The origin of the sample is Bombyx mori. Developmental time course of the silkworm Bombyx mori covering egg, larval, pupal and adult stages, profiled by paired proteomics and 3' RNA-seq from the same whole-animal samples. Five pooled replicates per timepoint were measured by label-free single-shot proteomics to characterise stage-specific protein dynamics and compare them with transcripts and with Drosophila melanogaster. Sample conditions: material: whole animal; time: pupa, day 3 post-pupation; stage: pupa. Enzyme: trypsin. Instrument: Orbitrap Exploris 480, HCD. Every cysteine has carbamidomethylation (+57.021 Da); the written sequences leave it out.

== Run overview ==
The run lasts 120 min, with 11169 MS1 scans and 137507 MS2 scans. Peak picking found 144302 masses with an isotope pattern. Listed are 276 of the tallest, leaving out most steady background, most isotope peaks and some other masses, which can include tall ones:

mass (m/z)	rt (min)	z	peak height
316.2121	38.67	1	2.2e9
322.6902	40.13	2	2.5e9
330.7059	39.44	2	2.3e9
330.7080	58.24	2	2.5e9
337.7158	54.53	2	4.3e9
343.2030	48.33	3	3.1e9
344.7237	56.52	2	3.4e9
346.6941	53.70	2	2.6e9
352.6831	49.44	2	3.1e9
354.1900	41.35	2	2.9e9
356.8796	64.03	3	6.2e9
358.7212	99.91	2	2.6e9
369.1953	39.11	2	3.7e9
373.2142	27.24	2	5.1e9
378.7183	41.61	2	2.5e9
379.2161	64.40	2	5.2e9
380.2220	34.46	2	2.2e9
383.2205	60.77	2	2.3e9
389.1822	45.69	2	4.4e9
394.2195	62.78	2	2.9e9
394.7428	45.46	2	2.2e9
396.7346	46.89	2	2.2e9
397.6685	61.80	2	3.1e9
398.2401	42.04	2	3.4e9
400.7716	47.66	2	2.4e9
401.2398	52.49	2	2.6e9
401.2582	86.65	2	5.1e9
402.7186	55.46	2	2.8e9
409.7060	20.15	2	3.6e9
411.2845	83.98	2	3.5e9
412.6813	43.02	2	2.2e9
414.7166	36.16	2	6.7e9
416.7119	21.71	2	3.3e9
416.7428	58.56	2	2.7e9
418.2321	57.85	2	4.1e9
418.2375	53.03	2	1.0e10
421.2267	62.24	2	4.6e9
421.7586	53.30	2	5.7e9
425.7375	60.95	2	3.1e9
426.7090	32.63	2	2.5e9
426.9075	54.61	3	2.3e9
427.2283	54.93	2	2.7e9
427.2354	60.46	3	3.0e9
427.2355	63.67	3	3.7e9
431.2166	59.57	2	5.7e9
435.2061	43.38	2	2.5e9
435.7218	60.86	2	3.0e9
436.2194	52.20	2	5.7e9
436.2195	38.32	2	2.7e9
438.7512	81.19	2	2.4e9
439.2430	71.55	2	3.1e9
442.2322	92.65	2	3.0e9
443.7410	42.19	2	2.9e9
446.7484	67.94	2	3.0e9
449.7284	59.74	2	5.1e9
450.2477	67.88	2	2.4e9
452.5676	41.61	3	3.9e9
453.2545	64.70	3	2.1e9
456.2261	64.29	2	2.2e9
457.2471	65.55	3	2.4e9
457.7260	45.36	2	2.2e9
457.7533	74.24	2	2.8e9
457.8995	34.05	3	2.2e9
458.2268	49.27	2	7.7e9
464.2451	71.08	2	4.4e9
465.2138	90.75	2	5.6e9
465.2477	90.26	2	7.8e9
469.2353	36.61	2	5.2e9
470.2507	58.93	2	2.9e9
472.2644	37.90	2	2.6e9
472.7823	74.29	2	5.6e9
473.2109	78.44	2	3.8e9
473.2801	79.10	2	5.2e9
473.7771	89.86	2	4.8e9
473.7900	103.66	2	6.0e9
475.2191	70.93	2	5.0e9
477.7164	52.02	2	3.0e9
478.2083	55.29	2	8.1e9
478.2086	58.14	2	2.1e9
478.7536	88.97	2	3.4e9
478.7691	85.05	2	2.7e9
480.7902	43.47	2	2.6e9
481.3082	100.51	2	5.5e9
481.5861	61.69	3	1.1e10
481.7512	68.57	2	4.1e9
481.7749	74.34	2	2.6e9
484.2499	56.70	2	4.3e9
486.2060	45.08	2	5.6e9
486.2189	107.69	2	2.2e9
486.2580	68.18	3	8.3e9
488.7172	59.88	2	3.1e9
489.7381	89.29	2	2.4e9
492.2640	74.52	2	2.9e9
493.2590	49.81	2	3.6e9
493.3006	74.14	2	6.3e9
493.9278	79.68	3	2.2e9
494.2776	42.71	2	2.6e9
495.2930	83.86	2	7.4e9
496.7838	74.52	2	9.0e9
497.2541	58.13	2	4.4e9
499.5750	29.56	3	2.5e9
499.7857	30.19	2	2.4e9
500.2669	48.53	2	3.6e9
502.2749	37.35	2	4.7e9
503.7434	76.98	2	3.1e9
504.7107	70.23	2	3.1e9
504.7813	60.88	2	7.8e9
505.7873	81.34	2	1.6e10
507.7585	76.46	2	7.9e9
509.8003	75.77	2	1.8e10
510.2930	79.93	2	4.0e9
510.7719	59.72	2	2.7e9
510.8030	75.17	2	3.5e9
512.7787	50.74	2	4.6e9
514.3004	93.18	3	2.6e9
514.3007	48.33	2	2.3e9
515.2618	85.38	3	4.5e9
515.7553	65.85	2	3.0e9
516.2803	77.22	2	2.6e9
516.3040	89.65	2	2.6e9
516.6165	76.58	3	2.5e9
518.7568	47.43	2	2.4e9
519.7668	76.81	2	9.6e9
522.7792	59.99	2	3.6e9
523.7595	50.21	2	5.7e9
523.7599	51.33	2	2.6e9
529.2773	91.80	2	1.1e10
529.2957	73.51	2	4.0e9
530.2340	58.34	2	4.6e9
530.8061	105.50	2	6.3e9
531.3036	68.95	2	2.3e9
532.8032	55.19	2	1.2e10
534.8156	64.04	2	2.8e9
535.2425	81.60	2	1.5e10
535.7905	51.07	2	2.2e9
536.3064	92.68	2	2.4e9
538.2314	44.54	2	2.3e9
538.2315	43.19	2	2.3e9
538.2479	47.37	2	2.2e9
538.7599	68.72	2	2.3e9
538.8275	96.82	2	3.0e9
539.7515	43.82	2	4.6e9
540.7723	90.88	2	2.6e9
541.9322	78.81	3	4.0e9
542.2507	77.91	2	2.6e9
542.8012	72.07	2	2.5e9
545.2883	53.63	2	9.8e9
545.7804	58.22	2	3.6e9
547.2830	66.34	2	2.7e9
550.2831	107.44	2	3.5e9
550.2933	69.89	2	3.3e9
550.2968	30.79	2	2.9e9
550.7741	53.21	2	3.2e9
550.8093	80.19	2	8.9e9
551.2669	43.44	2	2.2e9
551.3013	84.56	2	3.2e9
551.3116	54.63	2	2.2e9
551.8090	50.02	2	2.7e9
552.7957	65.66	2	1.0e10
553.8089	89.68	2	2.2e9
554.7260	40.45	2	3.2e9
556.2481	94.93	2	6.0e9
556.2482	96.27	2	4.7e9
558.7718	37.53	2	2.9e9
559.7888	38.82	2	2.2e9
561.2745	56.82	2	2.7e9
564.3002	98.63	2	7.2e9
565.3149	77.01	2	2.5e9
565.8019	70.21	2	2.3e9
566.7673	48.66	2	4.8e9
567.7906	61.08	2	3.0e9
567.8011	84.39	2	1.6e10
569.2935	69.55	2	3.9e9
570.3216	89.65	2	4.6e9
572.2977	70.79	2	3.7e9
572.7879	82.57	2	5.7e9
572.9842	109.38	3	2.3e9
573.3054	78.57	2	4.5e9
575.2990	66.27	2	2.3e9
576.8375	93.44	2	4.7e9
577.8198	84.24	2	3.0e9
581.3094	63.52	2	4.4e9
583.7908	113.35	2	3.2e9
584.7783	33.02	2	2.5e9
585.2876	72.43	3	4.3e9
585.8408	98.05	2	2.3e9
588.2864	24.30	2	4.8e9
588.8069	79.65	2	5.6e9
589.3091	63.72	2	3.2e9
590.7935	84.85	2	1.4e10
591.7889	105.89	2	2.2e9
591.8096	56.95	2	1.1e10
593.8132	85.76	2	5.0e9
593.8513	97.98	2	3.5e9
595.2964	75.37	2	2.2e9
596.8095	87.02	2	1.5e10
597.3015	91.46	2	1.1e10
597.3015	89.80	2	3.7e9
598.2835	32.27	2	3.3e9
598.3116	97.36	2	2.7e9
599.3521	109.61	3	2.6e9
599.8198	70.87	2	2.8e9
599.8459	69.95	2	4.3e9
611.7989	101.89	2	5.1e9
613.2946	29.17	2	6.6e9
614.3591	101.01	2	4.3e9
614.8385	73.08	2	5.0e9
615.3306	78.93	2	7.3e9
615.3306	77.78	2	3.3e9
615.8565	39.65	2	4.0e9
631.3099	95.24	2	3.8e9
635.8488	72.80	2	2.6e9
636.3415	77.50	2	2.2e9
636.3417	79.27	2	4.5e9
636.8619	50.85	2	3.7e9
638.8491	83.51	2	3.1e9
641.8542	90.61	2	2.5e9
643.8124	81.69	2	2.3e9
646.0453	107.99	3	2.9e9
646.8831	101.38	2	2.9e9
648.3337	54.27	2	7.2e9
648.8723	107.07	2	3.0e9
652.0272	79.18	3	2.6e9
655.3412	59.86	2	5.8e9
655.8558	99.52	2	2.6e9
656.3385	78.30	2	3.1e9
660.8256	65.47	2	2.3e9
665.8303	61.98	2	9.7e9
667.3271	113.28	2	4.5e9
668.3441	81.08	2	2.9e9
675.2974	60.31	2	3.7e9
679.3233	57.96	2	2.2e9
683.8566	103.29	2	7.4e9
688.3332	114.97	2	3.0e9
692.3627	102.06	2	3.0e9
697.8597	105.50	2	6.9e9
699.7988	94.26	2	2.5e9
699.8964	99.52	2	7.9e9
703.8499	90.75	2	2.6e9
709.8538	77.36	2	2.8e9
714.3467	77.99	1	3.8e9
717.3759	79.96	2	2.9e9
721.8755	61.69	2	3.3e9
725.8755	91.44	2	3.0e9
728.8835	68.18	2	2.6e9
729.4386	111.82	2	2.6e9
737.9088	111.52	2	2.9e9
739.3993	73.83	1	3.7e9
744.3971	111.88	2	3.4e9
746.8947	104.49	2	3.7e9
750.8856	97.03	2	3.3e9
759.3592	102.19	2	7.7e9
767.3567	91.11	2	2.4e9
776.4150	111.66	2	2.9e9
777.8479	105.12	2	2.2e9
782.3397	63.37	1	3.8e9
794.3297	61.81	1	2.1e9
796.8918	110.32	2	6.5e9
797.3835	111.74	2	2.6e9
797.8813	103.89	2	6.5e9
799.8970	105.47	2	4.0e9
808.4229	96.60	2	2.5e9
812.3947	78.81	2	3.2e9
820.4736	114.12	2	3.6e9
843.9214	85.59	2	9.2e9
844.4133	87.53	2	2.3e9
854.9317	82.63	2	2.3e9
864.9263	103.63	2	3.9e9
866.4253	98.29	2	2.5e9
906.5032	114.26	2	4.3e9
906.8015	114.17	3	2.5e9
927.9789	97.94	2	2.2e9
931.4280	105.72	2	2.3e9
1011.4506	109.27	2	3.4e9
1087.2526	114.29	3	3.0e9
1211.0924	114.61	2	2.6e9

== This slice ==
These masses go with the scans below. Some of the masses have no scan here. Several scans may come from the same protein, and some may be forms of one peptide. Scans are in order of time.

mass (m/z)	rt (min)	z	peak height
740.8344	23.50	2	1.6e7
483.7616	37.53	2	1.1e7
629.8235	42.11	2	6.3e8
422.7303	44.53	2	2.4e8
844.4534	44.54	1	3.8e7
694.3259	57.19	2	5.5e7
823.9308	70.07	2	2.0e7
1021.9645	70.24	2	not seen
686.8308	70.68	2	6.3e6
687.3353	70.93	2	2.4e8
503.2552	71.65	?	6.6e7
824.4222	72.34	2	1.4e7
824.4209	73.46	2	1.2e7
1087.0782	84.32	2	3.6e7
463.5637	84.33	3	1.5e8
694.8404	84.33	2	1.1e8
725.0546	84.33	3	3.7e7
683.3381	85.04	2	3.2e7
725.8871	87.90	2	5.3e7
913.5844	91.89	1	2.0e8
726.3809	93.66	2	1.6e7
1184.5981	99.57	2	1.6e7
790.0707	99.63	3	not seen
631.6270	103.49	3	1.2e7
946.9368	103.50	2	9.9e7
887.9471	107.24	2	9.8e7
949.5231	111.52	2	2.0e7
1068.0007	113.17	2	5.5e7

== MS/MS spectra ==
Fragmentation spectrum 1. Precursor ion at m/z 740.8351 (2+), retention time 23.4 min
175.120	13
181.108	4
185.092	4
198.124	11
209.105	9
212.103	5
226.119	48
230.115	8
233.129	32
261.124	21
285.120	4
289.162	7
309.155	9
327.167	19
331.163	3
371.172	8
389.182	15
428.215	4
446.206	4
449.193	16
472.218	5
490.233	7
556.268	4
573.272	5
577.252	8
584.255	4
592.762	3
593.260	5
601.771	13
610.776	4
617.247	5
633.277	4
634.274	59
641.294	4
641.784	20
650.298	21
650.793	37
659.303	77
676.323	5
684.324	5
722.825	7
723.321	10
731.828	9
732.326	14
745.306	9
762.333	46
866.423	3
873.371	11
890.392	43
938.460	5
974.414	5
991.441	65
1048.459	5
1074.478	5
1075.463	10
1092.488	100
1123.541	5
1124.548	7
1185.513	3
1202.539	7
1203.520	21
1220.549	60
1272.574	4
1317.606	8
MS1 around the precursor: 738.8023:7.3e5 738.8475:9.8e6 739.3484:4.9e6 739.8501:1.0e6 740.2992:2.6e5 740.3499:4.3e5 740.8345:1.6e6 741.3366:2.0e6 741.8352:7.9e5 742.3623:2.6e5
Peptide call: YPQTTQQGQCNR, 99%
Source protein: Apolipoprotein D (692624, A0A8R2GCQ3)
Annotated peaks:
m/z 175.120: y1
m/z 198.124: int(PQ-CO)
m/z 212.103: int(QT-H2O)
m/z 226.119: int(PQ)
m/z 230.115: int(QT)
m/z 233.129: a2
m/z 261.124: b2
m/z 289.162: y2
m/z 309.155: int(PQT-H2O)
m/z 327.167: int(PQT)
m/z 331.163: int(QTT)
m/z 371.172: b3-H2O
m/z 389.182: b3
m/z 428.215: int(PQTT)
m/z 449.193: y3
m/z 472.218: b4-H2O
m/z 490.233: b4
m/z 573.272: b5-H2O
m/z 577.252: y4
m/z 601.771: y10-H2O^2
m/z 610.776: y10^2
m/z 617.247: y5-NH3
m/z 634.274: y5
m/z 650.298: y11-H2O^2
m/z 650.793: y11-NH3^2
m/z 659.303: y11^2
m/z 731.828: precursor-H2O^2
m/z 732.326: precursor-NH3^2
m/z 745.306: y6-NH3
m/z 762.333: y6
m/z 873.371: y7-NH3
m/z 890.392: y7
m/z 974.414: y8-NH3
m/z 991.441: y8
m/z 1074.478: y9-H2O
m/z 1075.463: y9-NH3
m/z 1092.488: y9
m/z 1202.539: y10-H2O
m/z 1203.520: y10-NH3
m/z 1220.549: y10
m/z 1317.606: y11

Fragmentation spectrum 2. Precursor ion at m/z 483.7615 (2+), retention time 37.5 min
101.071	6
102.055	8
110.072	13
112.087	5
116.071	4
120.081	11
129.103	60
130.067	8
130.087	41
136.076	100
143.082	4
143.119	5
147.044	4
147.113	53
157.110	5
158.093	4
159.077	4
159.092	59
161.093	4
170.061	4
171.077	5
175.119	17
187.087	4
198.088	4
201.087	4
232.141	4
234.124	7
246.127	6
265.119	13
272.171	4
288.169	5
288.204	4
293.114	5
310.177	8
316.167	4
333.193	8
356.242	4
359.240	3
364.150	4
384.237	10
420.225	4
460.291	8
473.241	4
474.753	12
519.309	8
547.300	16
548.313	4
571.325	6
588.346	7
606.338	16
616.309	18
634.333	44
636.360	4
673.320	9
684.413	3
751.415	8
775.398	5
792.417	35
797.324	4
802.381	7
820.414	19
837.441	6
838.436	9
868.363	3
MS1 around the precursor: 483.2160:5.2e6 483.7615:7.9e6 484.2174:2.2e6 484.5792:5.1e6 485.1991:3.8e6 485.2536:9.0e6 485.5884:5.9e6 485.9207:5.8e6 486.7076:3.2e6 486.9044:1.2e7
Peptide call: RQVYSWK, 98%
Source protein: Apolipoprotein D (692624, A0A8R2GCQ3)
Annotated peaks:
m/z 101.071: Q immonium
m/z 112.087: R-NH3 immonium
m/z 129.103: y1-H2O
m/z 130.087: y1-NH3
m/z 136.076: Y immonium
m/z 147.113: y1
m/z 159.092: W immonium
m/z 316.167: y2-NH3
m/z 333.193: y2
m/z 356.242: a3
m/z 384.237: b3
m/z 420.225: y3
m/z 474.753: precursor-H2O^2
m/z 519.309: a4
m/z 547.300: b4
m/z 606.338: a5
m/z 634.333: b5
m/z 792.417: a6
m/z 820.414: b6

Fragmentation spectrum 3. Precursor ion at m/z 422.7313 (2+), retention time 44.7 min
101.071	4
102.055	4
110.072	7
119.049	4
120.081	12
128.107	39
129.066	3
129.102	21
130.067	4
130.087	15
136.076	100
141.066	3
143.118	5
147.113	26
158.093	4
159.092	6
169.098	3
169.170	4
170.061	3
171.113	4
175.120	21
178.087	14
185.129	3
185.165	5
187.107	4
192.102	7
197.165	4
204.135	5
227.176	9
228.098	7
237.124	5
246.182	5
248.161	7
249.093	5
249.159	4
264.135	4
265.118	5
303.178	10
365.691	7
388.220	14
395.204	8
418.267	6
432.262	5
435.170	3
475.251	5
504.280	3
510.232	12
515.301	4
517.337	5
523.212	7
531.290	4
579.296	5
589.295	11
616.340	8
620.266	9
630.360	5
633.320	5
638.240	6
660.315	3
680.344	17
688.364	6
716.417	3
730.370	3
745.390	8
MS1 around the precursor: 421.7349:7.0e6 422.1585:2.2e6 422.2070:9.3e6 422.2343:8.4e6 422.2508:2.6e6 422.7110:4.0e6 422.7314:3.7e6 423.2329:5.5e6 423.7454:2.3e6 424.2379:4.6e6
Peptide call: VDVLDQR, 85%
Source protein: Apolipoprotein D (692624, A0A8R2GCQ3)
Annotated peaks:
m/z 101.071: Q immonium
m/z 158.093: y1-NH3
m/z 175.120: y1
m/z 187.107: a2
m/z 303.178: y2
m/z 531.290: y4
m/z 630.360: y5
m/z 745.390: y6

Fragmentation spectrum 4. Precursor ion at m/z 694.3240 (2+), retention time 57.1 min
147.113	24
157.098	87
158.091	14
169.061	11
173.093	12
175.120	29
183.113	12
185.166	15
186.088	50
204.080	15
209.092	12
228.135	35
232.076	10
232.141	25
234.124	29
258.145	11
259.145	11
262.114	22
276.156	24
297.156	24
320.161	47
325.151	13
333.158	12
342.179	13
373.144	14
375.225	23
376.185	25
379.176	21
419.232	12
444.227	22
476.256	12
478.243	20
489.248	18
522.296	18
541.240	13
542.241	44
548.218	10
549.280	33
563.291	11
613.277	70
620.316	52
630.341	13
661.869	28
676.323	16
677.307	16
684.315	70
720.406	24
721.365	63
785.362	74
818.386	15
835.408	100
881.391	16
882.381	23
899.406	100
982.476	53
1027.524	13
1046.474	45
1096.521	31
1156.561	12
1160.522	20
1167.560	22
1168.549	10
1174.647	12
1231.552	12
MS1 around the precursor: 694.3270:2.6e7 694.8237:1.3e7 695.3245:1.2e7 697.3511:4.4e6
Peptide call: GVANFNTAAYM(+15.99)GR, 99%
Source protein: Apolipoprotein D (692624, A0A8R2GCQ3)
Annotated peaks:
m/z 157.098: b2
m/z 158.091: y1-NH3
m/z 173.093: int(TA)
m/z 175.120: y1
m/z 186.088: int(AN)
m/z 228.135: b3
m/z 232.141: y2
m/z 325.151: b4-NH3
m/z 333.158: int(ANF)
m/z 342.179: b4
m/z 379.176: y3
m/z 478.243: y4-CH4SO
m/z 489.248: b5
m/z 542.241: y4
m/z 549.280: y5-CH4SO
m/z 613.277: y5
m/z 620.316: y6-CH4SO
m/z 684.315: y6
m/z 721.365: y7-CH4SO
m/z 785.362: y7
m/z 835.408: y8-CH4SO
m/z 881.391: y8-H2O
m/z 882.381: y8-NH3
m/z 899.406: y8
m/z 982.476: y9-CH4SO
m/z 1046.474: y9
m/z 1096.521: y10-CH4SO
m/z 1160.522: y10
m/z 1167.560: y11-CH4SO
m/z 1231.552: y11

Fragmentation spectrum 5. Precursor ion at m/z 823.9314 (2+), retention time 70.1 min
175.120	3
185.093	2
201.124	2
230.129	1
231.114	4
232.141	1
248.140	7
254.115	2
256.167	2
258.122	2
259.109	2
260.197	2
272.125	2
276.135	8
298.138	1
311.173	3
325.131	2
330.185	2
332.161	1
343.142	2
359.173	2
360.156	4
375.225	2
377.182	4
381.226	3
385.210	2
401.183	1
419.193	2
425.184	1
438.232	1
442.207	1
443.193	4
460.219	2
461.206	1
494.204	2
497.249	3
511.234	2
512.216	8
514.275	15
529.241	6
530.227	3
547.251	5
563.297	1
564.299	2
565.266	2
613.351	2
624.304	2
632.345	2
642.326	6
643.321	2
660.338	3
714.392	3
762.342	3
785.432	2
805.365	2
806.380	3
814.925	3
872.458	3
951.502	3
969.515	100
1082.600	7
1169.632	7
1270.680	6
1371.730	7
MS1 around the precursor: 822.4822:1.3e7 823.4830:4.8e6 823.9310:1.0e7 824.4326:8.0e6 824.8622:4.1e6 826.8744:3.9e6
Peptide call: QFTTSIPSATVPANGR, 99%
Source protein: Apolipoprotein D (692624, A0A8R2GCQ3)
Annotated peaks:
m/z 175.120: y1
m/z 185.093: int(PS)
m/z 201.124: int(SI)
m/z 232.141: y2
m/z 248.140: a2
m/z 258.122: b2-H2O
m/z 259.109: b2-NH3
m/z 276.135: b2
m/z 359.173: b3-H2O
m/z 360.156: b3-NH3
m/z 377.182: b3
m/z 385.210: int(SIPS)
m/z 460.219: b4-H2O
m/z 461.206: b4-NH3
m/z 497.249: y5-NH3
m/z 514.275: y5
m/z 547.251: b5-H2O
m/z 565.266: b5
m/z 660.338: b6-H2O
m/z 714.392: y7
m/z 785.432: y8
m/z 814.925: precursor-H2O^2
m/z 872.458: y9
m/z 951.502: y10-H2O
m/z 969.515: y10
m/z 1082.600: y11
m/z 1169.632: y12
m/z 1270.680: y13
m/z 1371.730: y14

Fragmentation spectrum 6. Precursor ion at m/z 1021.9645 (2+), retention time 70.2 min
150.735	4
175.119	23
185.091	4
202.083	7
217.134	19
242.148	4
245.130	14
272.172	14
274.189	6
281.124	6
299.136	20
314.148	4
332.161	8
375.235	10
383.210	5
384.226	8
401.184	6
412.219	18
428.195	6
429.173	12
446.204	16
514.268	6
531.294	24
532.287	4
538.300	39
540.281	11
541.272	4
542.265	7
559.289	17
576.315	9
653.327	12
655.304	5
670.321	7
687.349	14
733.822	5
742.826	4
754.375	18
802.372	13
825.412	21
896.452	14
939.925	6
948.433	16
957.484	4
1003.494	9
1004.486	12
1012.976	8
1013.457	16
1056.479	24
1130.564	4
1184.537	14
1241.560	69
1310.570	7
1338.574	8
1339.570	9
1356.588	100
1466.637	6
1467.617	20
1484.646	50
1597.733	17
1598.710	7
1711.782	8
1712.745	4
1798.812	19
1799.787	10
Peptide call: FPSNLQN(+0.98)GQCAATDYTVR, 99%
Source protein: Apolipoprotein D (692624, A0A8R2GCQ3)
Annotated peaks:
m/z 175.119: y1
m/z 185.091: int(PS)
m/z 202.083: int(SN)
m/z 217.134: a2
m/z 242.148: int(LQ)
m/z 245.130: b2
m/z 274.189: y2
m/z 281.124: int(PSN-H2O)
m/z 299.136: int(PSN)
m/z 314.148: b3-H2O
m/z 332.161: b3
m/z 375.235: y3
m/z 412.219: int(PSNL)
m/z 428.195: b4-H2O
m/z 429.173: b4-NH3
m/z 446.204: b4
m/z 531.294: a5
m/z 538.300: y4
m/z 540.281: int(PSNLQ)
m/z 542.265: b5-NH3
m/z 559.289: b5
m/z 653.327: y5
m/z 655.304: int(PSNLQN(+0.98))
m/z 670.321: b6-NH3
m/z 687.349: b6
m/z 733.822: y13-H2O^2
m/z 742.826: y13^2
m/z 754.375: y6
m/z 802.372: b7
m/z 825.412: y7
m/z 896.452: y8
m/z 939.925: y17-NH3^2
m/z 948.433: y17^2
m/z 1013.457: precursor-NH3^2
m/z 1056.479: y9
m/z 1184.537: y10
m/z 1241.560: y11
m/z 1338.574: y12-H2O
m/z 1339.570: y12-NH3
m/z 1356.588: y12
m/z 1466.637: y13-H2O
m/z 1467.617: y13-NH3
m/z 1484.646: y13
m/z 1597.733: y14
m/z 1711.782: y15
m/z 1798.812: y16

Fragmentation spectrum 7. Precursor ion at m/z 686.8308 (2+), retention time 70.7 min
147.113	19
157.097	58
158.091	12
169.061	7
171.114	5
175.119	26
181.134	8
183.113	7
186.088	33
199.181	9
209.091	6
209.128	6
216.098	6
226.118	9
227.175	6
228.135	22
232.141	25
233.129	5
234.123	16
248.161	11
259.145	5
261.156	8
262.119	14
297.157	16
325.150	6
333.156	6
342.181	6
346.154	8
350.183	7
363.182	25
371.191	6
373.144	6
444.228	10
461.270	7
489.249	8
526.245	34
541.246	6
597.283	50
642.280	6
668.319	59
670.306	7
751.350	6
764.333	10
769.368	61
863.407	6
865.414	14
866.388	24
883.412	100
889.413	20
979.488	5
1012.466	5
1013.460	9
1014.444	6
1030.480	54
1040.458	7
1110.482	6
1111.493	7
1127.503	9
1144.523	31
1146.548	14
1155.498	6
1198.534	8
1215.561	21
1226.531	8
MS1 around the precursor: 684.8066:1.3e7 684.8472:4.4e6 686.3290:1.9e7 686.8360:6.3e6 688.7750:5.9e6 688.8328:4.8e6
Peptide call: GVANFNTAAYMGR isolated at M+1, 99%
Source protein: Apolipoprotein D (692624, A0A8R2GCQ3)
Annotated peaks:
m/z 157.097: b2
m/z 158.091: y1-NH3
m/z 171.114: int(VA)
m/z 175.119: y1
m/z 186.088: int(AN)
m/z 216.098: int(NT)
m/z 228.135: b3
m/z 232.141: y2
m/z 234.123: int(NF-CO)
m/z 262.119: int(NF)
m/z 325.150: b4-NH3
m/z 333.156: int(ANF)
m/z 342.181: b4
m/z 346.154: y3-NH3
m/z 363.182: y3
m/z 489.249: b5
m/z 526.245: y4
m/z 597.283: y5
m/z 668.319: y6
m/z 769.368: y7
m/z 866.388: y8-NH3
m/z 883.412: y8
m/z 1012.466: y9-H2O
m/z 1013.460: y9-NH3
m/z 1030.480: y9
m/z 1127.503: y10-NH3
m/z 1144.523: y10
m/z 1198.534: y11-NH3
m/z 1215.561: y11

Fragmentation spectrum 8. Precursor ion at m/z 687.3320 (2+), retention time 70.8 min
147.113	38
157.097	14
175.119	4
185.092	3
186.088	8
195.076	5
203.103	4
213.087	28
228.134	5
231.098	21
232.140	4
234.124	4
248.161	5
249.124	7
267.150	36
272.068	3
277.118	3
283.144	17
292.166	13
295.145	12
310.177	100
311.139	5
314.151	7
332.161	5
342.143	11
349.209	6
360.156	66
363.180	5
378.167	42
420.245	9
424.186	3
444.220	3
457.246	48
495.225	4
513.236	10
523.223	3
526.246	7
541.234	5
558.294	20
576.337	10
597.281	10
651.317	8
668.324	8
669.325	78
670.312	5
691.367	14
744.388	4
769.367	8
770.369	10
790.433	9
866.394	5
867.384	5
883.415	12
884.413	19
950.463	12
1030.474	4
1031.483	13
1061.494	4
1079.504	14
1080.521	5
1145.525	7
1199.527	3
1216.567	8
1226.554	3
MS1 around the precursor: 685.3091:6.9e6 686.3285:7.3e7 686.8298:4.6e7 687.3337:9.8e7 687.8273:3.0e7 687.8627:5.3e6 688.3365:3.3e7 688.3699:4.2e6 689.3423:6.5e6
Peptide call: GVANFNTAAYMGR isolated at M+2, 90%
Source protein: Apolipoprotein D (692624, A0A8R2GCQ3)
Annotated peaks:
m/z 157.097: b2
m/z 175.119: y1
m/z 228.134: b3
m/z 232.140: y2
m/z 363.180: y3
m/z 526.246: y4
m/z 597.281: y5
m/z 668.324: y6
m/z 669.325: y6 iso1
m/z 769.367: y7
m/z 770.369: y7 iso1
m/z 883.415: y8
m/z 884.413: y8 iso1
m/z 1030.474: y9
m/z 1031.483: y9 iso1

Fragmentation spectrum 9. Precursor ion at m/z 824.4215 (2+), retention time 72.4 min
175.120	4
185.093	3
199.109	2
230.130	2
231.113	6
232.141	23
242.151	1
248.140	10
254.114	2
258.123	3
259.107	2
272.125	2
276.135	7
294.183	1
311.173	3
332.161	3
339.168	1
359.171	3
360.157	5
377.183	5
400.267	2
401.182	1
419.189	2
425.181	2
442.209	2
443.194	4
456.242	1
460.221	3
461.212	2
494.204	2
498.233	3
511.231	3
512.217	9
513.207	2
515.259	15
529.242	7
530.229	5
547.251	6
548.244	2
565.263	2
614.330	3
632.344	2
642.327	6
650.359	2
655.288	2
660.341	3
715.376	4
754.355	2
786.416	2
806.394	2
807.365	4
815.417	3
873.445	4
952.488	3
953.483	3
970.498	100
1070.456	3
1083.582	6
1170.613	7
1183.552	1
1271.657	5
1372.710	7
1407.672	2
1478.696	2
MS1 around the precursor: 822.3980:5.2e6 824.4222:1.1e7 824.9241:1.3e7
Compared with scan 5, this peptide measures about 0.98 Da heavier. The peaks in common include that scan's b2, b3, b5, y1 and y2. Shifted by that mass: scan 5's y5 to 515.259, y7 to 715.376, y8 to 786.416, y9 to 873.445, y10 to 970.498.
Peptide call: QFTTSIPSATVPAN(+0.98)GR, 98%
Source protein: Apolipoprotein D (692624, A0A8R2GCQ3)
Annotated peaks:
m/z 175.120: y1
m/z 185.093: int(PS)
m/z 232.141: y2
m/z 248.140: a2
m/z 258.123: b2-H2O
m/z 259.107: b2-NH3
m/z 276.135: b2
m/z 359.171: b3-H2O
m/z 360.157: b3-NH3
m/z 377.183: b3
m/z 401.182: y4-NH3
m/z 460.221: b4-H2O
m/z 498.233: y5-NH3
m/z 515.259: y5
m/z 547.251: b5-H2O
m/z 565.263: b5
m/z 614.330: y6
m/z 660.341: b6-H2O
m/z 715.376: y7
m/z 786.416: y8
m/z 815.417: precursor-H2O^2
m/z 873.445: y9
m/z 952.488: y10-H2O
m/z 953.483: y10-H2O iso1
m/z 970.498: y10
m/z 1083.582: y11
m/z 1170.613: y12
m/z 1271.657: y13
m/z 1372.710: y14

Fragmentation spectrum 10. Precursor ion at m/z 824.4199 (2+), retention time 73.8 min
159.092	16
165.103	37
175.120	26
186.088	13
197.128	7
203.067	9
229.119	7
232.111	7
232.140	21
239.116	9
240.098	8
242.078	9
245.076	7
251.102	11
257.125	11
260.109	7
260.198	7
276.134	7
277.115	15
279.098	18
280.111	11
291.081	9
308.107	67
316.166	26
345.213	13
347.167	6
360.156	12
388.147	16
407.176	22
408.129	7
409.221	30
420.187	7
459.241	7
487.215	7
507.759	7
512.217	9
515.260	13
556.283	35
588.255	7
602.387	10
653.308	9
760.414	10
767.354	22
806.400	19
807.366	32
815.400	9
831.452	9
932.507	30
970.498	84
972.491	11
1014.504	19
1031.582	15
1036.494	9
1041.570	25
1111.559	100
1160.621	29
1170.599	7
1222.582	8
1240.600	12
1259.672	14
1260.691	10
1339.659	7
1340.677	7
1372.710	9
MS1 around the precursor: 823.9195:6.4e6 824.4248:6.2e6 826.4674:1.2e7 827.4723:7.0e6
The same precursor as scan 9. Shared peaks include scan 9's b2, y1, y2, y5, y10, y12 and y14.
Peptide call: QFTTSIPSATVPAN(+0.98)GR, 75%
Source protein: Apolipoprotein D (692624, A0A8R2GCQ3), if the peptide is right
Annotated peaks:
m/z 175.120: y1
m/z 232.140: y2
m/z 276.134: b2
m/z 347.167: y3
m/z 360.156: b3-NH3
m/z 515.260: y5
m/z 970.498: y10
m/z 1170.599: y12
m/z 1372.710: y14

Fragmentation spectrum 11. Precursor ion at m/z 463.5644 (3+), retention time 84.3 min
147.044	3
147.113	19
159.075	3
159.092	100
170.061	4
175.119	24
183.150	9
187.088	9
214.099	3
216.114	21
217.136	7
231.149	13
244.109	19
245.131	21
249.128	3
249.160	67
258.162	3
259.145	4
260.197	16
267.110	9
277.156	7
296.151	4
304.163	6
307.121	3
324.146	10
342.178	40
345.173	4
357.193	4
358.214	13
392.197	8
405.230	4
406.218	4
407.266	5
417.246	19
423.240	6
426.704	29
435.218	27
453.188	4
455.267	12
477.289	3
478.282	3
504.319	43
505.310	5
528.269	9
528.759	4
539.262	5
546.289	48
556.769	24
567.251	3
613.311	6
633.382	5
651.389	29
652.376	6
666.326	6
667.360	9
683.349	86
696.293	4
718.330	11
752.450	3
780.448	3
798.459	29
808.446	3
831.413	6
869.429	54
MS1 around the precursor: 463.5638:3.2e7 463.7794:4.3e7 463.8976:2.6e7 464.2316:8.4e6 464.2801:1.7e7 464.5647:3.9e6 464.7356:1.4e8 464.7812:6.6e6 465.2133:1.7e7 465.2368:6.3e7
Peptide call: YLGWWHEIER, 99%
Source protein: Apolipoprotein D (692624, A0A8R2GCQ3)
Annotated peaks:
m/z 159.092: W immonium
m/z 175.119: y1
m/z 216.114: int(GW-CO)
m/z 244.109: int(GW)
m/z 249.160: a2
m/z 259.145: b2-H2O
m/z 267.110: int(HE)
m/z 277.156: b2
m/z 296.151: int(WH-CO)
m/z 304.163: y2
m/z 324.146: int(WH)
m/z 342.178: y5^2
m/z 357.193: int(LGW)
m/z 417.246: y3
m/z 426.704: y6-NH3^2
m/z 435.218: y6^2
m/z 453.188: int(WHE)
m/z 546.289: y4
m/z 556.769: y8^2
m/z 567.251: int(GWWH)
m/z 613.311: y9^2
m/z 666.326: y5-NH3
m/z 683.349: y5
m/z 869.429: y6
Looks chimeric with: KFFPFLK (2+), giving y1 147.113, y2 260.197, y3 407.266, b3 423.240, y4 504.319, y5 651.389, b5 667.360, b6 780.448, y6 798.459

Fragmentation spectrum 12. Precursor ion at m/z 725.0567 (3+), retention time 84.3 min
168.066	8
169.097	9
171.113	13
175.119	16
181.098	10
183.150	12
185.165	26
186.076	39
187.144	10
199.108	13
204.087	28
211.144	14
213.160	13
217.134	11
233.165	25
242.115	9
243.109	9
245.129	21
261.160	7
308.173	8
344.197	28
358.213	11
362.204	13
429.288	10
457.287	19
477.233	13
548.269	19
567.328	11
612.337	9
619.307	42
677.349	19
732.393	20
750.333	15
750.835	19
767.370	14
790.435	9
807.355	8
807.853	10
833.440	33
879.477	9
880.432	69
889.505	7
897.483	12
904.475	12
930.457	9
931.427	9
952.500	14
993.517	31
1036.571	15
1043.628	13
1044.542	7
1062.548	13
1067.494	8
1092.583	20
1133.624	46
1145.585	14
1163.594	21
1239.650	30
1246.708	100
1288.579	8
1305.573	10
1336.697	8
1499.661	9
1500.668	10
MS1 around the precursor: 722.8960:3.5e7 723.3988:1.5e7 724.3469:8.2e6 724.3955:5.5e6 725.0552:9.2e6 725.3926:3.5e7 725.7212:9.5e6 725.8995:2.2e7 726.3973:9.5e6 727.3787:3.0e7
Peptide call: VLNQNLNTITGTATLAADGSAK, 99%
Source protein: Apolipoprotein D (692624, A0A8R2GCQ3)
Annotated peaks:
m/z 185.165: a2
m/z 213.160: b2
m/z 344.197: y4-H2O
m/z 362.204: y4
m/z 477.233: y5
m/z 548.269: y6
m/z 619.307: y7
m/z 732.393: y8
m/z 833.440: y9
m/z 879.477: b8-H2O
m/z 897.483: b8
m/z 904.475: y10
m/z 1044.542: y12-H2O
m/z 1062.548: y12
m/z 1145.585: y13-H2O
m/z 1163.594: y13
Looks chimeric with: IFPTVNPDGYHYSINYDR (3+), giving y1 175.119, b2 261.160, b3 358.213, y6 767.370, y8 1067.494, y12 1499.661

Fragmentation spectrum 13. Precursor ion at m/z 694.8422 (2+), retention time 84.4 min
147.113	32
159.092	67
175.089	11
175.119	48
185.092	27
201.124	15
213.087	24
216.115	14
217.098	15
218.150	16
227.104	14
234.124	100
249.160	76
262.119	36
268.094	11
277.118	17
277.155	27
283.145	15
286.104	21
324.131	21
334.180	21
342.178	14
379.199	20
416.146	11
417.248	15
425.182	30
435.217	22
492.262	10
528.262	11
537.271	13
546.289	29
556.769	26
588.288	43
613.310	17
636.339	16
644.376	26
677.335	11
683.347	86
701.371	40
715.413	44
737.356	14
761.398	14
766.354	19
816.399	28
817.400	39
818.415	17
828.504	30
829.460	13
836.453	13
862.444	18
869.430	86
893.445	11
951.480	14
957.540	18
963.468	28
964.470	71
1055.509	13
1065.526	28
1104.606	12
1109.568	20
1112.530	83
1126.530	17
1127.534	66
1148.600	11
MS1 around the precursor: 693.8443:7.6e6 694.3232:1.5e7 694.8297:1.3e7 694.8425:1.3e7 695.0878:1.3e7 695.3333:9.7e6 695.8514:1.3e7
Same neutral mass as scan 11, at another charge and at about the same time. The peaks in common include that scan's y3, y4, y5, y5^2, y6, y6^2, y8^2 and y9^2.
Peptide call: YLGWWHEIER, 99%
Source protein: Apolipoprotein D (692624, A0A8R2GCQ3)
Annotated peaks:
m/z 159.092: W immonium
m/z 175.119: y1
m/z 249.160: a2
m/z 277.155: b2
m/z 334.180: b3
m/z 342.178: y5^2
m/z 417.248: y3
m/z 435.217: y6^2
m/z 528.262: y7^2
m/z 546.289: y4
m/z 556.769: y8^2
m/z 613.310: y9^2
m/z 683.347: y5
m/z 869.430: y6
m/z 1055.509: y7
m/z 1112.530: y8

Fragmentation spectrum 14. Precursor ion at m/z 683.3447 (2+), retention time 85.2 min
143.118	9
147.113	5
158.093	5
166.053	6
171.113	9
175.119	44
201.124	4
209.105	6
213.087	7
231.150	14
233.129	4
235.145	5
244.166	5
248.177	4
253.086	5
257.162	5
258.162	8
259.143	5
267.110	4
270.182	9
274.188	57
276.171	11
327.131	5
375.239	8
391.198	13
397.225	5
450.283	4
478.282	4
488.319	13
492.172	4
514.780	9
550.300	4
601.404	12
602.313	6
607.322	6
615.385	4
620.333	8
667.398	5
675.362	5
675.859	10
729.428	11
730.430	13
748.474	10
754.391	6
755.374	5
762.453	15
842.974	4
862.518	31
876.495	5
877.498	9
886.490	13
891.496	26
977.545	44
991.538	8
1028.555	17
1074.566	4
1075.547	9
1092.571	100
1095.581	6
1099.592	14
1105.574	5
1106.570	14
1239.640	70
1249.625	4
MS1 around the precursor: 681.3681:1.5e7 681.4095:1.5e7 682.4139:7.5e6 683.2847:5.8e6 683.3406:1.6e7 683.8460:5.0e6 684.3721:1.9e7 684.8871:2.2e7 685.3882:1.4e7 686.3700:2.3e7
Peptide call: YPDNFGGDVILR, 80%
Source protein: Apolipoprotein D (692624, A0A8R2GCQ3), if the peptide is right
Annotated peaks:
m/z 158.093: y1-NH3
m/z 175.119: y1
m/z 233.129: a2
m/z 615.385: y5
m/z 729.428: y7
m/z 876.495: y8
m/z 1105.574: y10

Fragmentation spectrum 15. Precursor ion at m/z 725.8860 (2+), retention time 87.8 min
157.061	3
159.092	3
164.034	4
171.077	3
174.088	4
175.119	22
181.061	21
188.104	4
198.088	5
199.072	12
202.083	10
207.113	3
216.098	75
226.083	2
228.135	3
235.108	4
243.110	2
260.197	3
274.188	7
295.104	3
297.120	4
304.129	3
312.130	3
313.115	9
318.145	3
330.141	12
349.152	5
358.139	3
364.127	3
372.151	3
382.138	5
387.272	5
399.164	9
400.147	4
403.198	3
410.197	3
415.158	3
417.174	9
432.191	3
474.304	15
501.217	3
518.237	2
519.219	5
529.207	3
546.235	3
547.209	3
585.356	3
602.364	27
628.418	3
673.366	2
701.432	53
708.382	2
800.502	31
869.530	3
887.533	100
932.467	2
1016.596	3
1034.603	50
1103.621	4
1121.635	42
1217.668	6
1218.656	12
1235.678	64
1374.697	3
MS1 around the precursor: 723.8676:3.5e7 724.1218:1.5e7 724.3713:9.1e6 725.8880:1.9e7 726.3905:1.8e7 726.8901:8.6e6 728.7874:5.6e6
Peptide call: SQNSFSVVQSIVR, 99%
Source protein: Apolipoprotein D (692624, A0A8R2GCQ3)
Annotated peaks:
m/z 174.088: int(NS-CO)
m/z 175.119: y1
m/z 188.104: a2
m/z 198.088: b2-H2O
m/z 199.072: b2-NH3
m/z 202.083: int(NS)
m/z 207.113: int(SF-CO)
m/z 216.098: b2
m/z 228.135: int(VQ)
m/z 235.108: int(SF)
m/z 243.110: int(QN)
m/z 274.188: y2
m/z 312.130: b3-H2O
m/z 313.115: b3-NH3
m/z 330.141: b3
m/z 349.152: int(NSF)
m/z 387.272: y3
m/z 399.164: b4-H2O
m/z 400.147: b4-NH3
m/z 417.174: b4
m/z 474.304: y4
m/z 546.235: b5-H2O
m/z 602.364: y5
m/z 673.366: y12-H2O^2
m/z 701.432: y6
m/z 800.502: y7
m/z 869.530: y8-H2O
m/z 887.533: y8
m/z 1016.596: y9-H2O
m/z 1034.603: y9
m/z 1103.621: y10-H2O
m/z 1121.635: y10
m/z 1217.668: y11-H2O
m/z 1218.656: y11-NH3
m/z 1235.678: y11

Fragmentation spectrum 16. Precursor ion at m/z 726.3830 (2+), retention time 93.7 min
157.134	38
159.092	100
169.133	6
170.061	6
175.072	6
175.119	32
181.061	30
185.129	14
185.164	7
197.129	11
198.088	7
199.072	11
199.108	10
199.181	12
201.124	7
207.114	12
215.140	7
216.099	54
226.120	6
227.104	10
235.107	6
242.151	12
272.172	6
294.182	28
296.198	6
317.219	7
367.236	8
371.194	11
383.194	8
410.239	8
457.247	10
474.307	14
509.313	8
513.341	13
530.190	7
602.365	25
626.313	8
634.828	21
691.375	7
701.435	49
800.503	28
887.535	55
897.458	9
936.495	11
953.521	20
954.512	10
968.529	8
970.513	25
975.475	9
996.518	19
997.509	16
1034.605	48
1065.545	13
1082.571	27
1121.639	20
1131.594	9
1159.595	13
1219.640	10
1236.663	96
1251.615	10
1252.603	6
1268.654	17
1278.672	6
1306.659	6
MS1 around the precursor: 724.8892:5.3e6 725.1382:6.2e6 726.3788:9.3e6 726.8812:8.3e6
Compared with scan 15, this peptide measures about 0.99 Da heavier. Recurring here: that scan's y1, y4, y5, y6, y7, y8, y9 and y10. Moved by the same mass: that scan's y11 to 1236.663.
Peptide call: SQN(+0.98)SFSVVQSIVR, 99%
Source protein: Apolipoprotein D (692624, A0A8R2GCQ3)
Annotated peaks:
m/z 175.119: y1
m/z 198.088: b2-H2O
m/z 199.072: b2-NH3
m/z 216.099: b2
m/z 474.307: y4
m/z 602.365: y5
m/z 701.435: y6
m/z 800.503: y7
m/z 887.535: y8
m/z 1034.605: y9
m/z 1121.639: y10
m/z 1219.640: y11-NH3
m/z 1236.663: y11

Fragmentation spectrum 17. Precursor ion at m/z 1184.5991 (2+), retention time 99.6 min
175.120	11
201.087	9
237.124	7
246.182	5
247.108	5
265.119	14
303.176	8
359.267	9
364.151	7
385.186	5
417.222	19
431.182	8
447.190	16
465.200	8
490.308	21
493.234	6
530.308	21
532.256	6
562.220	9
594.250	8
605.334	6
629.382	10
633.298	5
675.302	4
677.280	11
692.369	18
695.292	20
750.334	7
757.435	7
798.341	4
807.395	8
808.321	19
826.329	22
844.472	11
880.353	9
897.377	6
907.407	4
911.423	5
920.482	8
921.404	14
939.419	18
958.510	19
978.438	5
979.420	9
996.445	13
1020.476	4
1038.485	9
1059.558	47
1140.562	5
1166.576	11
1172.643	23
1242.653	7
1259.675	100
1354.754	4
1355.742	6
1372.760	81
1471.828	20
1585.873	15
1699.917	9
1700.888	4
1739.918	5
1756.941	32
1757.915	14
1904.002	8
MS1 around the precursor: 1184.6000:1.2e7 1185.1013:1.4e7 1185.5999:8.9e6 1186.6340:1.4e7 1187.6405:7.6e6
Peptide call: AEYTFGNNVISLTNSQVLNQR, 99%
Source protein: Apolipoprotein D (692624, A0A8R2GCQ3)
Annotated peaks:
m/z 175.120: y1
m/z 201.087: b2
m/z 237.124: int(YT-CO)
m/z 247.108: int(YT-H2O)
m/z 265.119: int(YT)
m/z 303.176: y2
m/z 364.151: b3
m/z 385.186: int(GNNV)
m/z 417.222: y3
m/z 447.190: b4-H2O
m/z 465.200: b4
m/z 530.308: y4
m/z 629.382: y5
m/z 757.435: y6
m/z 844.472: y7
m/z 880.353: b8-NH3
m/z 897.377: b8
m/z 958.510: y8
m/z 978.438: b9-H2O
m/z 979.420: b9-NH3
m/z 996.445: b9
m/z 1059.558: y9
m/z 1140.562: y20-NH3^2
m/z 1172.643: y10
m/z 1242.653: y11-NH3
m/z 1259.675: y11
m/z 1354.754: y12-H2O
m/z 1355.742: y12-NH3
m/z 1372.760: y12
m/z 1471.828: y13
m/z 1585.873: y14
m/z 1699.917: y15
m/z 1739.918: y16-NH3
m/z 1756.941: y16
m/z 1904.002: y17

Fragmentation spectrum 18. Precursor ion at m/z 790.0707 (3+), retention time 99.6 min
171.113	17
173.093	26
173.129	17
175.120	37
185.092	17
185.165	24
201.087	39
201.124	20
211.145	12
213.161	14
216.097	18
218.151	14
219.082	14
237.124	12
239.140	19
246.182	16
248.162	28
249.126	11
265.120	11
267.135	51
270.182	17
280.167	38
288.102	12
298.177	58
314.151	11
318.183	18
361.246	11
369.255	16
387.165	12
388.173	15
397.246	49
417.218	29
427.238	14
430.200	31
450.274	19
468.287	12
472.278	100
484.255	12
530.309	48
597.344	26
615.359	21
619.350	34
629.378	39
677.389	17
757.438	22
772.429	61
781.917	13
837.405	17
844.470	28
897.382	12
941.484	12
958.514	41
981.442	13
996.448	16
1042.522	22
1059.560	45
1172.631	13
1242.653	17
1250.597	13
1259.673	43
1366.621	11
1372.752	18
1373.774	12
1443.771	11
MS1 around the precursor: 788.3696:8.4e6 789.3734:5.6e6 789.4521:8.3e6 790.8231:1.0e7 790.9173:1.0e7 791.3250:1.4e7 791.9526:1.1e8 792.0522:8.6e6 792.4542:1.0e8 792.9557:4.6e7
Same neutral mass as scan 17, at another charge and at about the same time. The peaks in common include scan 17's y5, y6, y7, y8, y9, y10, y11 and y12.
Peptide call: AEYTFGNNVISLTNSQVLNQR, 99%
Source protein: Apolipoprotein D (692624, A0A8R2GCQ3)
Annotated peaks:
m/z 173.093: a2
m/z 175.120: y1
m/z 201.087: b2
m/z 417.218: y3
m/z 530.309: y4
m/z 629.378: y5
m/z 757.438: y6
m/z 844.470: y7
m/z 897.382: b8
m/z 941.484: y8-NH3
m/z 958.514: y8
m/z 996.448: b9
m/z 1042.522: y9-NH3
m/z 1059.560: y9
m/z 1172.631: y10
m/z 1242.653: y11-NH3
m/z 1259.673: y11
m/z 1372.752: y12

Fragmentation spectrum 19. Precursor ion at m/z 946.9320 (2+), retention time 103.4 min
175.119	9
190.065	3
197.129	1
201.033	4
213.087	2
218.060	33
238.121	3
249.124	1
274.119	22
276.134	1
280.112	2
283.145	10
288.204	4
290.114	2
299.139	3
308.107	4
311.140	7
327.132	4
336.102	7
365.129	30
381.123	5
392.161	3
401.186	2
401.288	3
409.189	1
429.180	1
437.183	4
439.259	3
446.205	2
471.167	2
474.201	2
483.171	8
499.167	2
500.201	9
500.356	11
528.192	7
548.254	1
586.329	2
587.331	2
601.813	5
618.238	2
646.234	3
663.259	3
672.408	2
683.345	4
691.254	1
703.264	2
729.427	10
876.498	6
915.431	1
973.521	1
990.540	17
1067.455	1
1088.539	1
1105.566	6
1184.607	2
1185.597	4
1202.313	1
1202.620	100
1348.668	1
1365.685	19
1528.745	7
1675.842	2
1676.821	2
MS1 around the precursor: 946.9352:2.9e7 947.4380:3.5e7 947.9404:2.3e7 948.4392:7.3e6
Peptide call: GCFYYPDNFGGDVILR, 90%
Source protein: Apolipoprotein D (692624, A0A8R2GCQ3)
Annotated peaks:
m/z 175.119: y1
m/z 190.065: a2
m/z 213.087: int(PD)
m/z 218.060: b2
m/z 280.112: int(CF-CO)
m/z 283.145: int(FY-CO)
m/z 288.204: y2
m/z 299.139: int(YY-CO)
m/z 308.107: int(CF)
m/z 311.140: int(FY)
m/z 327.132: int(YY)
m/z 365.129: b3
m/z 401.288: y3
m/z 471.167: int(CFY)
m/z 474.201: int(FYY)
m/z 500.201: a4
m/z 500.356: y4
m/z 528.192: b4
m/z 601.813: y11^2
m/z 663.259: a5
m/z 672.408: y6
m/z 683.345: y12^2
m/z 691.254: b5
m/z 729.427: y7
m/z 876.498: y8
m/z 973.521: y9-NH3
m/z 990.540: y9
m/z 1088.539: y10-NH3
m/z 1105.566: y10
m/z 1184.607: y11-H2O
m/z 1185.597: y11-NH3
m/z 1202.620: y11
m/z 1348.668: y12-NH3
m/z 1365.685: y12
m/z 1528.745: y13

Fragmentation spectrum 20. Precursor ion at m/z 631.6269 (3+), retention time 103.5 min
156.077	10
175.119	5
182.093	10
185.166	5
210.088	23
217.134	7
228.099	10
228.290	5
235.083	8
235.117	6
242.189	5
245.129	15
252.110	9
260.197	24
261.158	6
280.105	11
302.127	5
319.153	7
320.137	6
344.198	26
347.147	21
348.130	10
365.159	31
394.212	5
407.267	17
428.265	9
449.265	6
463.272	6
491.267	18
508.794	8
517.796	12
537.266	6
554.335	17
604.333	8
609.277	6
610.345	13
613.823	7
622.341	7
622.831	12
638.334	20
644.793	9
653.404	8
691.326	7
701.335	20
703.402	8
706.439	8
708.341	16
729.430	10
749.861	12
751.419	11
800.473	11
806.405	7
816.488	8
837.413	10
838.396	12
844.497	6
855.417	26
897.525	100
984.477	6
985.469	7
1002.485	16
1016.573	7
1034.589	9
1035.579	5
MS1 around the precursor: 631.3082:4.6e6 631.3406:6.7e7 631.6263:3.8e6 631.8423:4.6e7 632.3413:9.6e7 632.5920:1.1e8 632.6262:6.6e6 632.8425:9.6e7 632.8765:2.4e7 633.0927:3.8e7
Peptide call: GCFYYPDNFGGDVILR, 60%
Source protein: Apolipoprotein D (692624, A0A8R2GCQ3), if the peptide is right
Annotated peaks:
m/z 175.119: y1
m/z 729.430: y7
m/z 838.396: y14^2

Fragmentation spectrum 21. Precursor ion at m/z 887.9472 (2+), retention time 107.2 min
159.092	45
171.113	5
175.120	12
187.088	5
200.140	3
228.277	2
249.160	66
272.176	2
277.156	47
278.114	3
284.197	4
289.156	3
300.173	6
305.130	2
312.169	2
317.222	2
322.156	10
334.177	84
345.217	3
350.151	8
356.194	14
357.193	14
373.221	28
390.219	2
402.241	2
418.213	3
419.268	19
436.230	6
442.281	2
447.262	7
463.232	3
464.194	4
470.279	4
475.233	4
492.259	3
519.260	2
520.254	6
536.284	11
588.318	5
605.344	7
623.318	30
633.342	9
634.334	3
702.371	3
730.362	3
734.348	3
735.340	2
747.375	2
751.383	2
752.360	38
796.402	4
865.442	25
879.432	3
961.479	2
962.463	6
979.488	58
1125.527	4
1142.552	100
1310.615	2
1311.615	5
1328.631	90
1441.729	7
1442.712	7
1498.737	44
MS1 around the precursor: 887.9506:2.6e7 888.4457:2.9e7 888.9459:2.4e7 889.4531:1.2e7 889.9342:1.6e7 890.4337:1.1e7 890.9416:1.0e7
Peptide call: YLGLWYNIESYPTR, 99%
Source protein: Apolipoprotein D (692624, A0A8R2GCQ3)
Annotated peaks:
m/z 159.092: W immonium
m/z 171.113: int(LG)
m/z 175.120: y1
m/z 249.160: a2
m/z 272.176: int(LW-CO)
m/z 277.156: b2
m/z 278.114: int(YN)
m/z 284.197: int(LGL)
m/z 300.173: int(LW)
m/z 322.156: int(WY-CO)
m/z 334.177: b3
m/z 350.151: int(WY)
m/z 356.194: y3-NH3
m/z 357.193: int(GLW)
m/z 373.221: y3
m/z 419.268: a4
m/z 447.262: b4
m/z 464.194: int(WYN)
m/z 470.279: int(LGLW)
m/z 519.260: y4-NH3
m/z 520.254: int(GLWY)
m/z 536.284: y4
m/z 605.344: a5
m/z 623.318: y5
m/z 633.342: b5
m/z 734.348: y6-H2O
m/z 735.340: y6-NH3
m/z 752.360: y6
m/z 796.402: b6
m/z 865.442: y7
m/z 879.432: precursor-NH3^2
m/z 961.479: y8-H2O
m/z 962.463: y8-NH3
m/z 979.488: y8
m/z 1125.527: y9-NH3
m/z 1142.552: y9
m/z 1310.615: y10-H2O
m/z 1311.615: y10-NH3
m/z 1328.631: y10
m/z 1441.729: y11
m/z 1498.737: y12

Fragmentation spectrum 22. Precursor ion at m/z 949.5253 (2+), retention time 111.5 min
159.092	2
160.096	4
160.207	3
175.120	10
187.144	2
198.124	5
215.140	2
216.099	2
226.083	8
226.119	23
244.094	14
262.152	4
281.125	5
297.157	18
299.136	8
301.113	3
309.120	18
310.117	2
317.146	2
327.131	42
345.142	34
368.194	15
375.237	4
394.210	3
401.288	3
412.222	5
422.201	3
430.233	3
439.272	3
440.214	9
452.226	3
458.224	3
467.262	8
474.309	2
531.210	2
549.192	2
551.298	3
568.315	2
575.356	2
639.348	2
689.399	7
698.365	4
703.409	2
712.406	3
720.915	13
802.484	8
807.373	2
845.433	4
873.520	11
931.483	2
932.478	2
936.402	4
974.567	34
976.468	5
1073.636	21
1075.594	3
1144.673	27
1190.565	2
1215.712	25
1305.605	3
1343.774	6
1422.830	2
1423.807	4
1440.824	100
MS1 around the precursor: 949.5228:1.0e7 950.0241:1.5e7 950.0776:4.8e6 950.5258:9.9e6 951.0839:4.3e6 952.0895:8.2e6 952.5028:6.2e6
Peptide call: ENTLPQAAVTAINTVISR, 99%
Source protein: Apolipoprotein D (692624, A0A8R2GCQ3)
Annotated peaks:
m/z 175.120: y1
m/z 187.144: int(TL-CO)
m/z 198.124: int(PQ-CO)
m/z 215.140: int(TL)
m/z 216.099: a2
m/z 226.083: b2-H2O
m/z 226.119: int(PQ)
m/z 244.094: b2
m/z 262.152: y2
m/z 297.157: int(PQA)
m/z 317.146: a3
m/z 327.131: b3-H2O
m/z 345.142: b3
m/z 368.194: int(PQAA)
m/z 375.237: y3
m/z 430.233: a4
m/z 440.214: b4-H2O
m/z 458.224: b4
m/z 467.262: int(PQAAV)
m/z 474.309: y4
m/z 568.315: int(PQAAVT)
m/z 575.356: y5
m/z 689.399: y6
m/z 712.406: y14-NH3^2
m/z 720.915: y14^2
m/z 802.484: y7
m/z 873.520: y8
m/z 974.567: y9
m/z 1073.636: y10
m/z 1144.673: y11
m/z 1215.712: y12
m/z 1343.774: y13
m/z 1423.807: y14-NH3
m/z 1440.824: y14

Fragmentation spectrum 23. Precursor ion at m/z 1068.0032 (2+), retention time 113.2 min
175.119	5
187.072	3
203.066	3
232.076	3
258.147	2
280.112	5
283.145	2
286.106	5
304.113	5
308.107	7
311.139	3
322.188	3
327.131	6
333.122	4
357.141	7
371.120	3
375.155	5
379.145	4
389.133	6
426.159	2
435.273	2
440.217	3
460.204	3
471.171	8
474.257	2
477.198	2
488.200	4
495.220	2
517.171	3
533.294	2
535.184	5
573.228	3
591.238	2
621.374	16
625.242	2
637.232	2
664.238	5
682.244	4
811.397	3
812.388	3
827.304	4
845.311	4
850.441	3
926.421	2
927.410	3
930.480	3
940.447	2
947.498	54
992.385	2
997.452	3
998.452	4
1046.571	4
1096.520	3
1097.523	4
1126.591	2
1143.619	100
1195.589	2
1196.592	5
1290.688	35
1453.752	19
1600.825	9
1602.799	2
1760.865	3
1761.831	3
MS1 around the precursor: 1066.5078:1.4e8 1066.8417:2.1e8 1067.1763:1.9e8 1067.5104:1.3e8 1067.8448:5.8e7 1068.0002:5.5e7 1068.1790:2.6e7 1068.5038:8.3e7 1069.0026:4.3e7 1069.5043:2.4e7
Peptide call: SDTACFYFPVPGGDSVIFR, 99%
Source protein: Apolipoprotein D (692624, A0A8R2GCQ3)
Annotated peaks:
m/z 175.119: y1
m/z 203.066: b2
m/z 232.076: int(AC)
m/z 280.112: int(CF-CO)
m/z 283.145: int(FY-CO)
m/z 286.106: b3-H2O
m/z 304.113: b3
m/z 308.107: int(CF)
m/z 311.139: int(FY)
m/z 322.188: y2
m/z 327.131: int(PGGD)
m/z 333.122: int(TAC)
m/z 357.141: b4-H2O
m/z 375.155: b4
m/z 379.145: int(ACF)
m/z 435.273: y3
m/z 471.171: int(CFY)
m/z 474.257: y9^2
m/z 517.171: b5-H2O
m/z 535.184: b5
m/z 621.374: y5
m/z 664.238: b6-H2O
m/z 682.244: b6
m/z 827.304: b7-H2O
m/z 845.311: b7
m/z 850.441: y8
m/z 930.480: y9-NH3
m/z 947.498: y9
m/z 992.385: b8
m/z 1046.571: y10
m/z 1126.591: y11-NH3
m/z 1143.619: y11
m/z 1290.688: y12
m/z 1453.752: y13
m/z 1600.825: y14
m/z 1760.865: y15
Looks chimeric with: ADSDVPNDILEEQLYNSVVVADYDSAVEK (3+), giving b2 187.072, b4 389.133, b5 488.200, y5 533.294, b9 927.410, y9 997.452, y10 1096.520, y11 1195.589

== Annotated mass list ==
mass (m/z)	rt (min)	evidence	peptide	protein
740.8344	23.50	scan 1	YPQTTQQGQCNR	Apolipoprotein D (A0A8R2GCQ3)
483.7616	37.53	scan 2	RQVYSWK	Apolipoprotein D (A0A8R2GCQ3)
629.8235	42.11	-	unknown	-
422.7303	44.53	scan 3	VDVLDQR	Apolipoprotein D (A0A8R2GCQ3)
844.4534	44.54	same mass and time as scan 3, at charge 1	VDVLDQR	Apolipoprotein D (A0A8R2GCQ3)
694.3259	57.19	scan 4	GVANFNTAAYM(+15.99)GR	Apolipoprotein D (A0A8R2GCQ3)
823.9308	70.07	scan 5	QFTTSIPSATVPANGR	Apolipoprotein D (A0A8R2GCQ3)
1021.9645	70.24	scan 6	FPSNLQN(+0.98)GQCAATDYTVR	Apolipoprotein D (A0A8R2GCQ3)
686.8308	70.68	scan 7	GVANFNTAAYMGR isolated at M+1	Apolipoprotein D (A0A8R2GCQ3)
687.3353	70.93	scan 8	GVANFNTAAYMGR isolated at M+2	Apolipoprotein D (A0A8R2GCQ3)
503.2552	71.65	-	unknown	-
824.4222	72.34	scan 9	QFTTSIPSATVPAN(+0.98)GR	Apolipoprotein D (A0A8R2GCQ3)
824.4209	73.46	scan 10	QFTTSIPSATVPAN(+0.98)GR (uncertain)	Apolipoprotein D (A0A8R2GCQ3), if the peptide is right
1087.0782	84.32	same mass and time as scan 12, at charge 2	VLNQNLNTITGTATLAADGSAK	Apolipoprotein D (A0A8R2GCQ3)
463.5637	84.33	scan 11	YLGWWHEIER	Apolipoprotein D (A0A8R2GCQ3)
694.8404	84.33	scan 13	YLGWWHEIER	Apolipoprotein D (A0A8R2GCQ3)
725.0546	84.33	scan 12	VLNQNLNTITGTATLAADGSAK	Apolipoprotein D (A0A8R2GCQ3)
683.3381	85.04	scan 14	YPDNFGGDVILR (uncertain)	Apolipoprotein D (A0A8R2GCQ3), if the peptide is right
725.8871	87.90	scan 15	SQNSFSVVQSIVR	Apolipoprotein D (A0A8R2GCQ3)
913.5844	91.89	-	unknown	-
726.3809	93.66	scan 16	SQN(+0.98)SFSVVQSIVR	Apolipoprotein D (A0A8R2GCQ3)
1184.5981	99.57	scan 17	AEYTFGNNVISLTNSQVLNQR	Apolipoprotein D (A0A8R2GCQ3)
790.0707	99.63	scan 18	AEYTFGNNVISLTNSQVLNQR	Apolipoprotein D (A0A8R2GCQ3)
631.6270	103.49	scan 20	GCFYYPDNFGGDVILR (uncertain)	Apolipoprotein D (A0A8R2GCQ3), if the peptide is right
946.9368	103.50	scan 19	GCFYYPDNFGGDVILR	Apolipoprotein D (A0A8R2GCQ3)
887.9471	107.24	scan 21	YLGLWYNIESYPTR	Apolipoprotein D (A0A8R2GCQ3)
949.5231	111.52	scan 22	ENTLPQAAVTAINTVISR	Apolipoprotein D (A0A8R2GCQ3)
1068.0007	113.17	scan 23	SDTACFYFPVPGGDSVIFR	Apolipoprotein D (A0A8R2GCQ3)

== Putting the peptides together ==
- Scans 1, 2, 3, 4, 5, 6, 7, 8, 9, 11, 12, 13, 15, 16, 17, 18, 19, 21, 22 and 23: 14 peptides of Apolipoprotein D (692624, A0A8R2GCQ3). These scans cover residues 2412-2433, 2481-2505, 2513-2531, 2549-2562, 2650-2656, 2695-2710, 2740-2770, 2774-2789, 2899-2911, 2918-2950 and 3086-3095 of its 3433 residues. Scans 10, 14 and 20 may belong here too.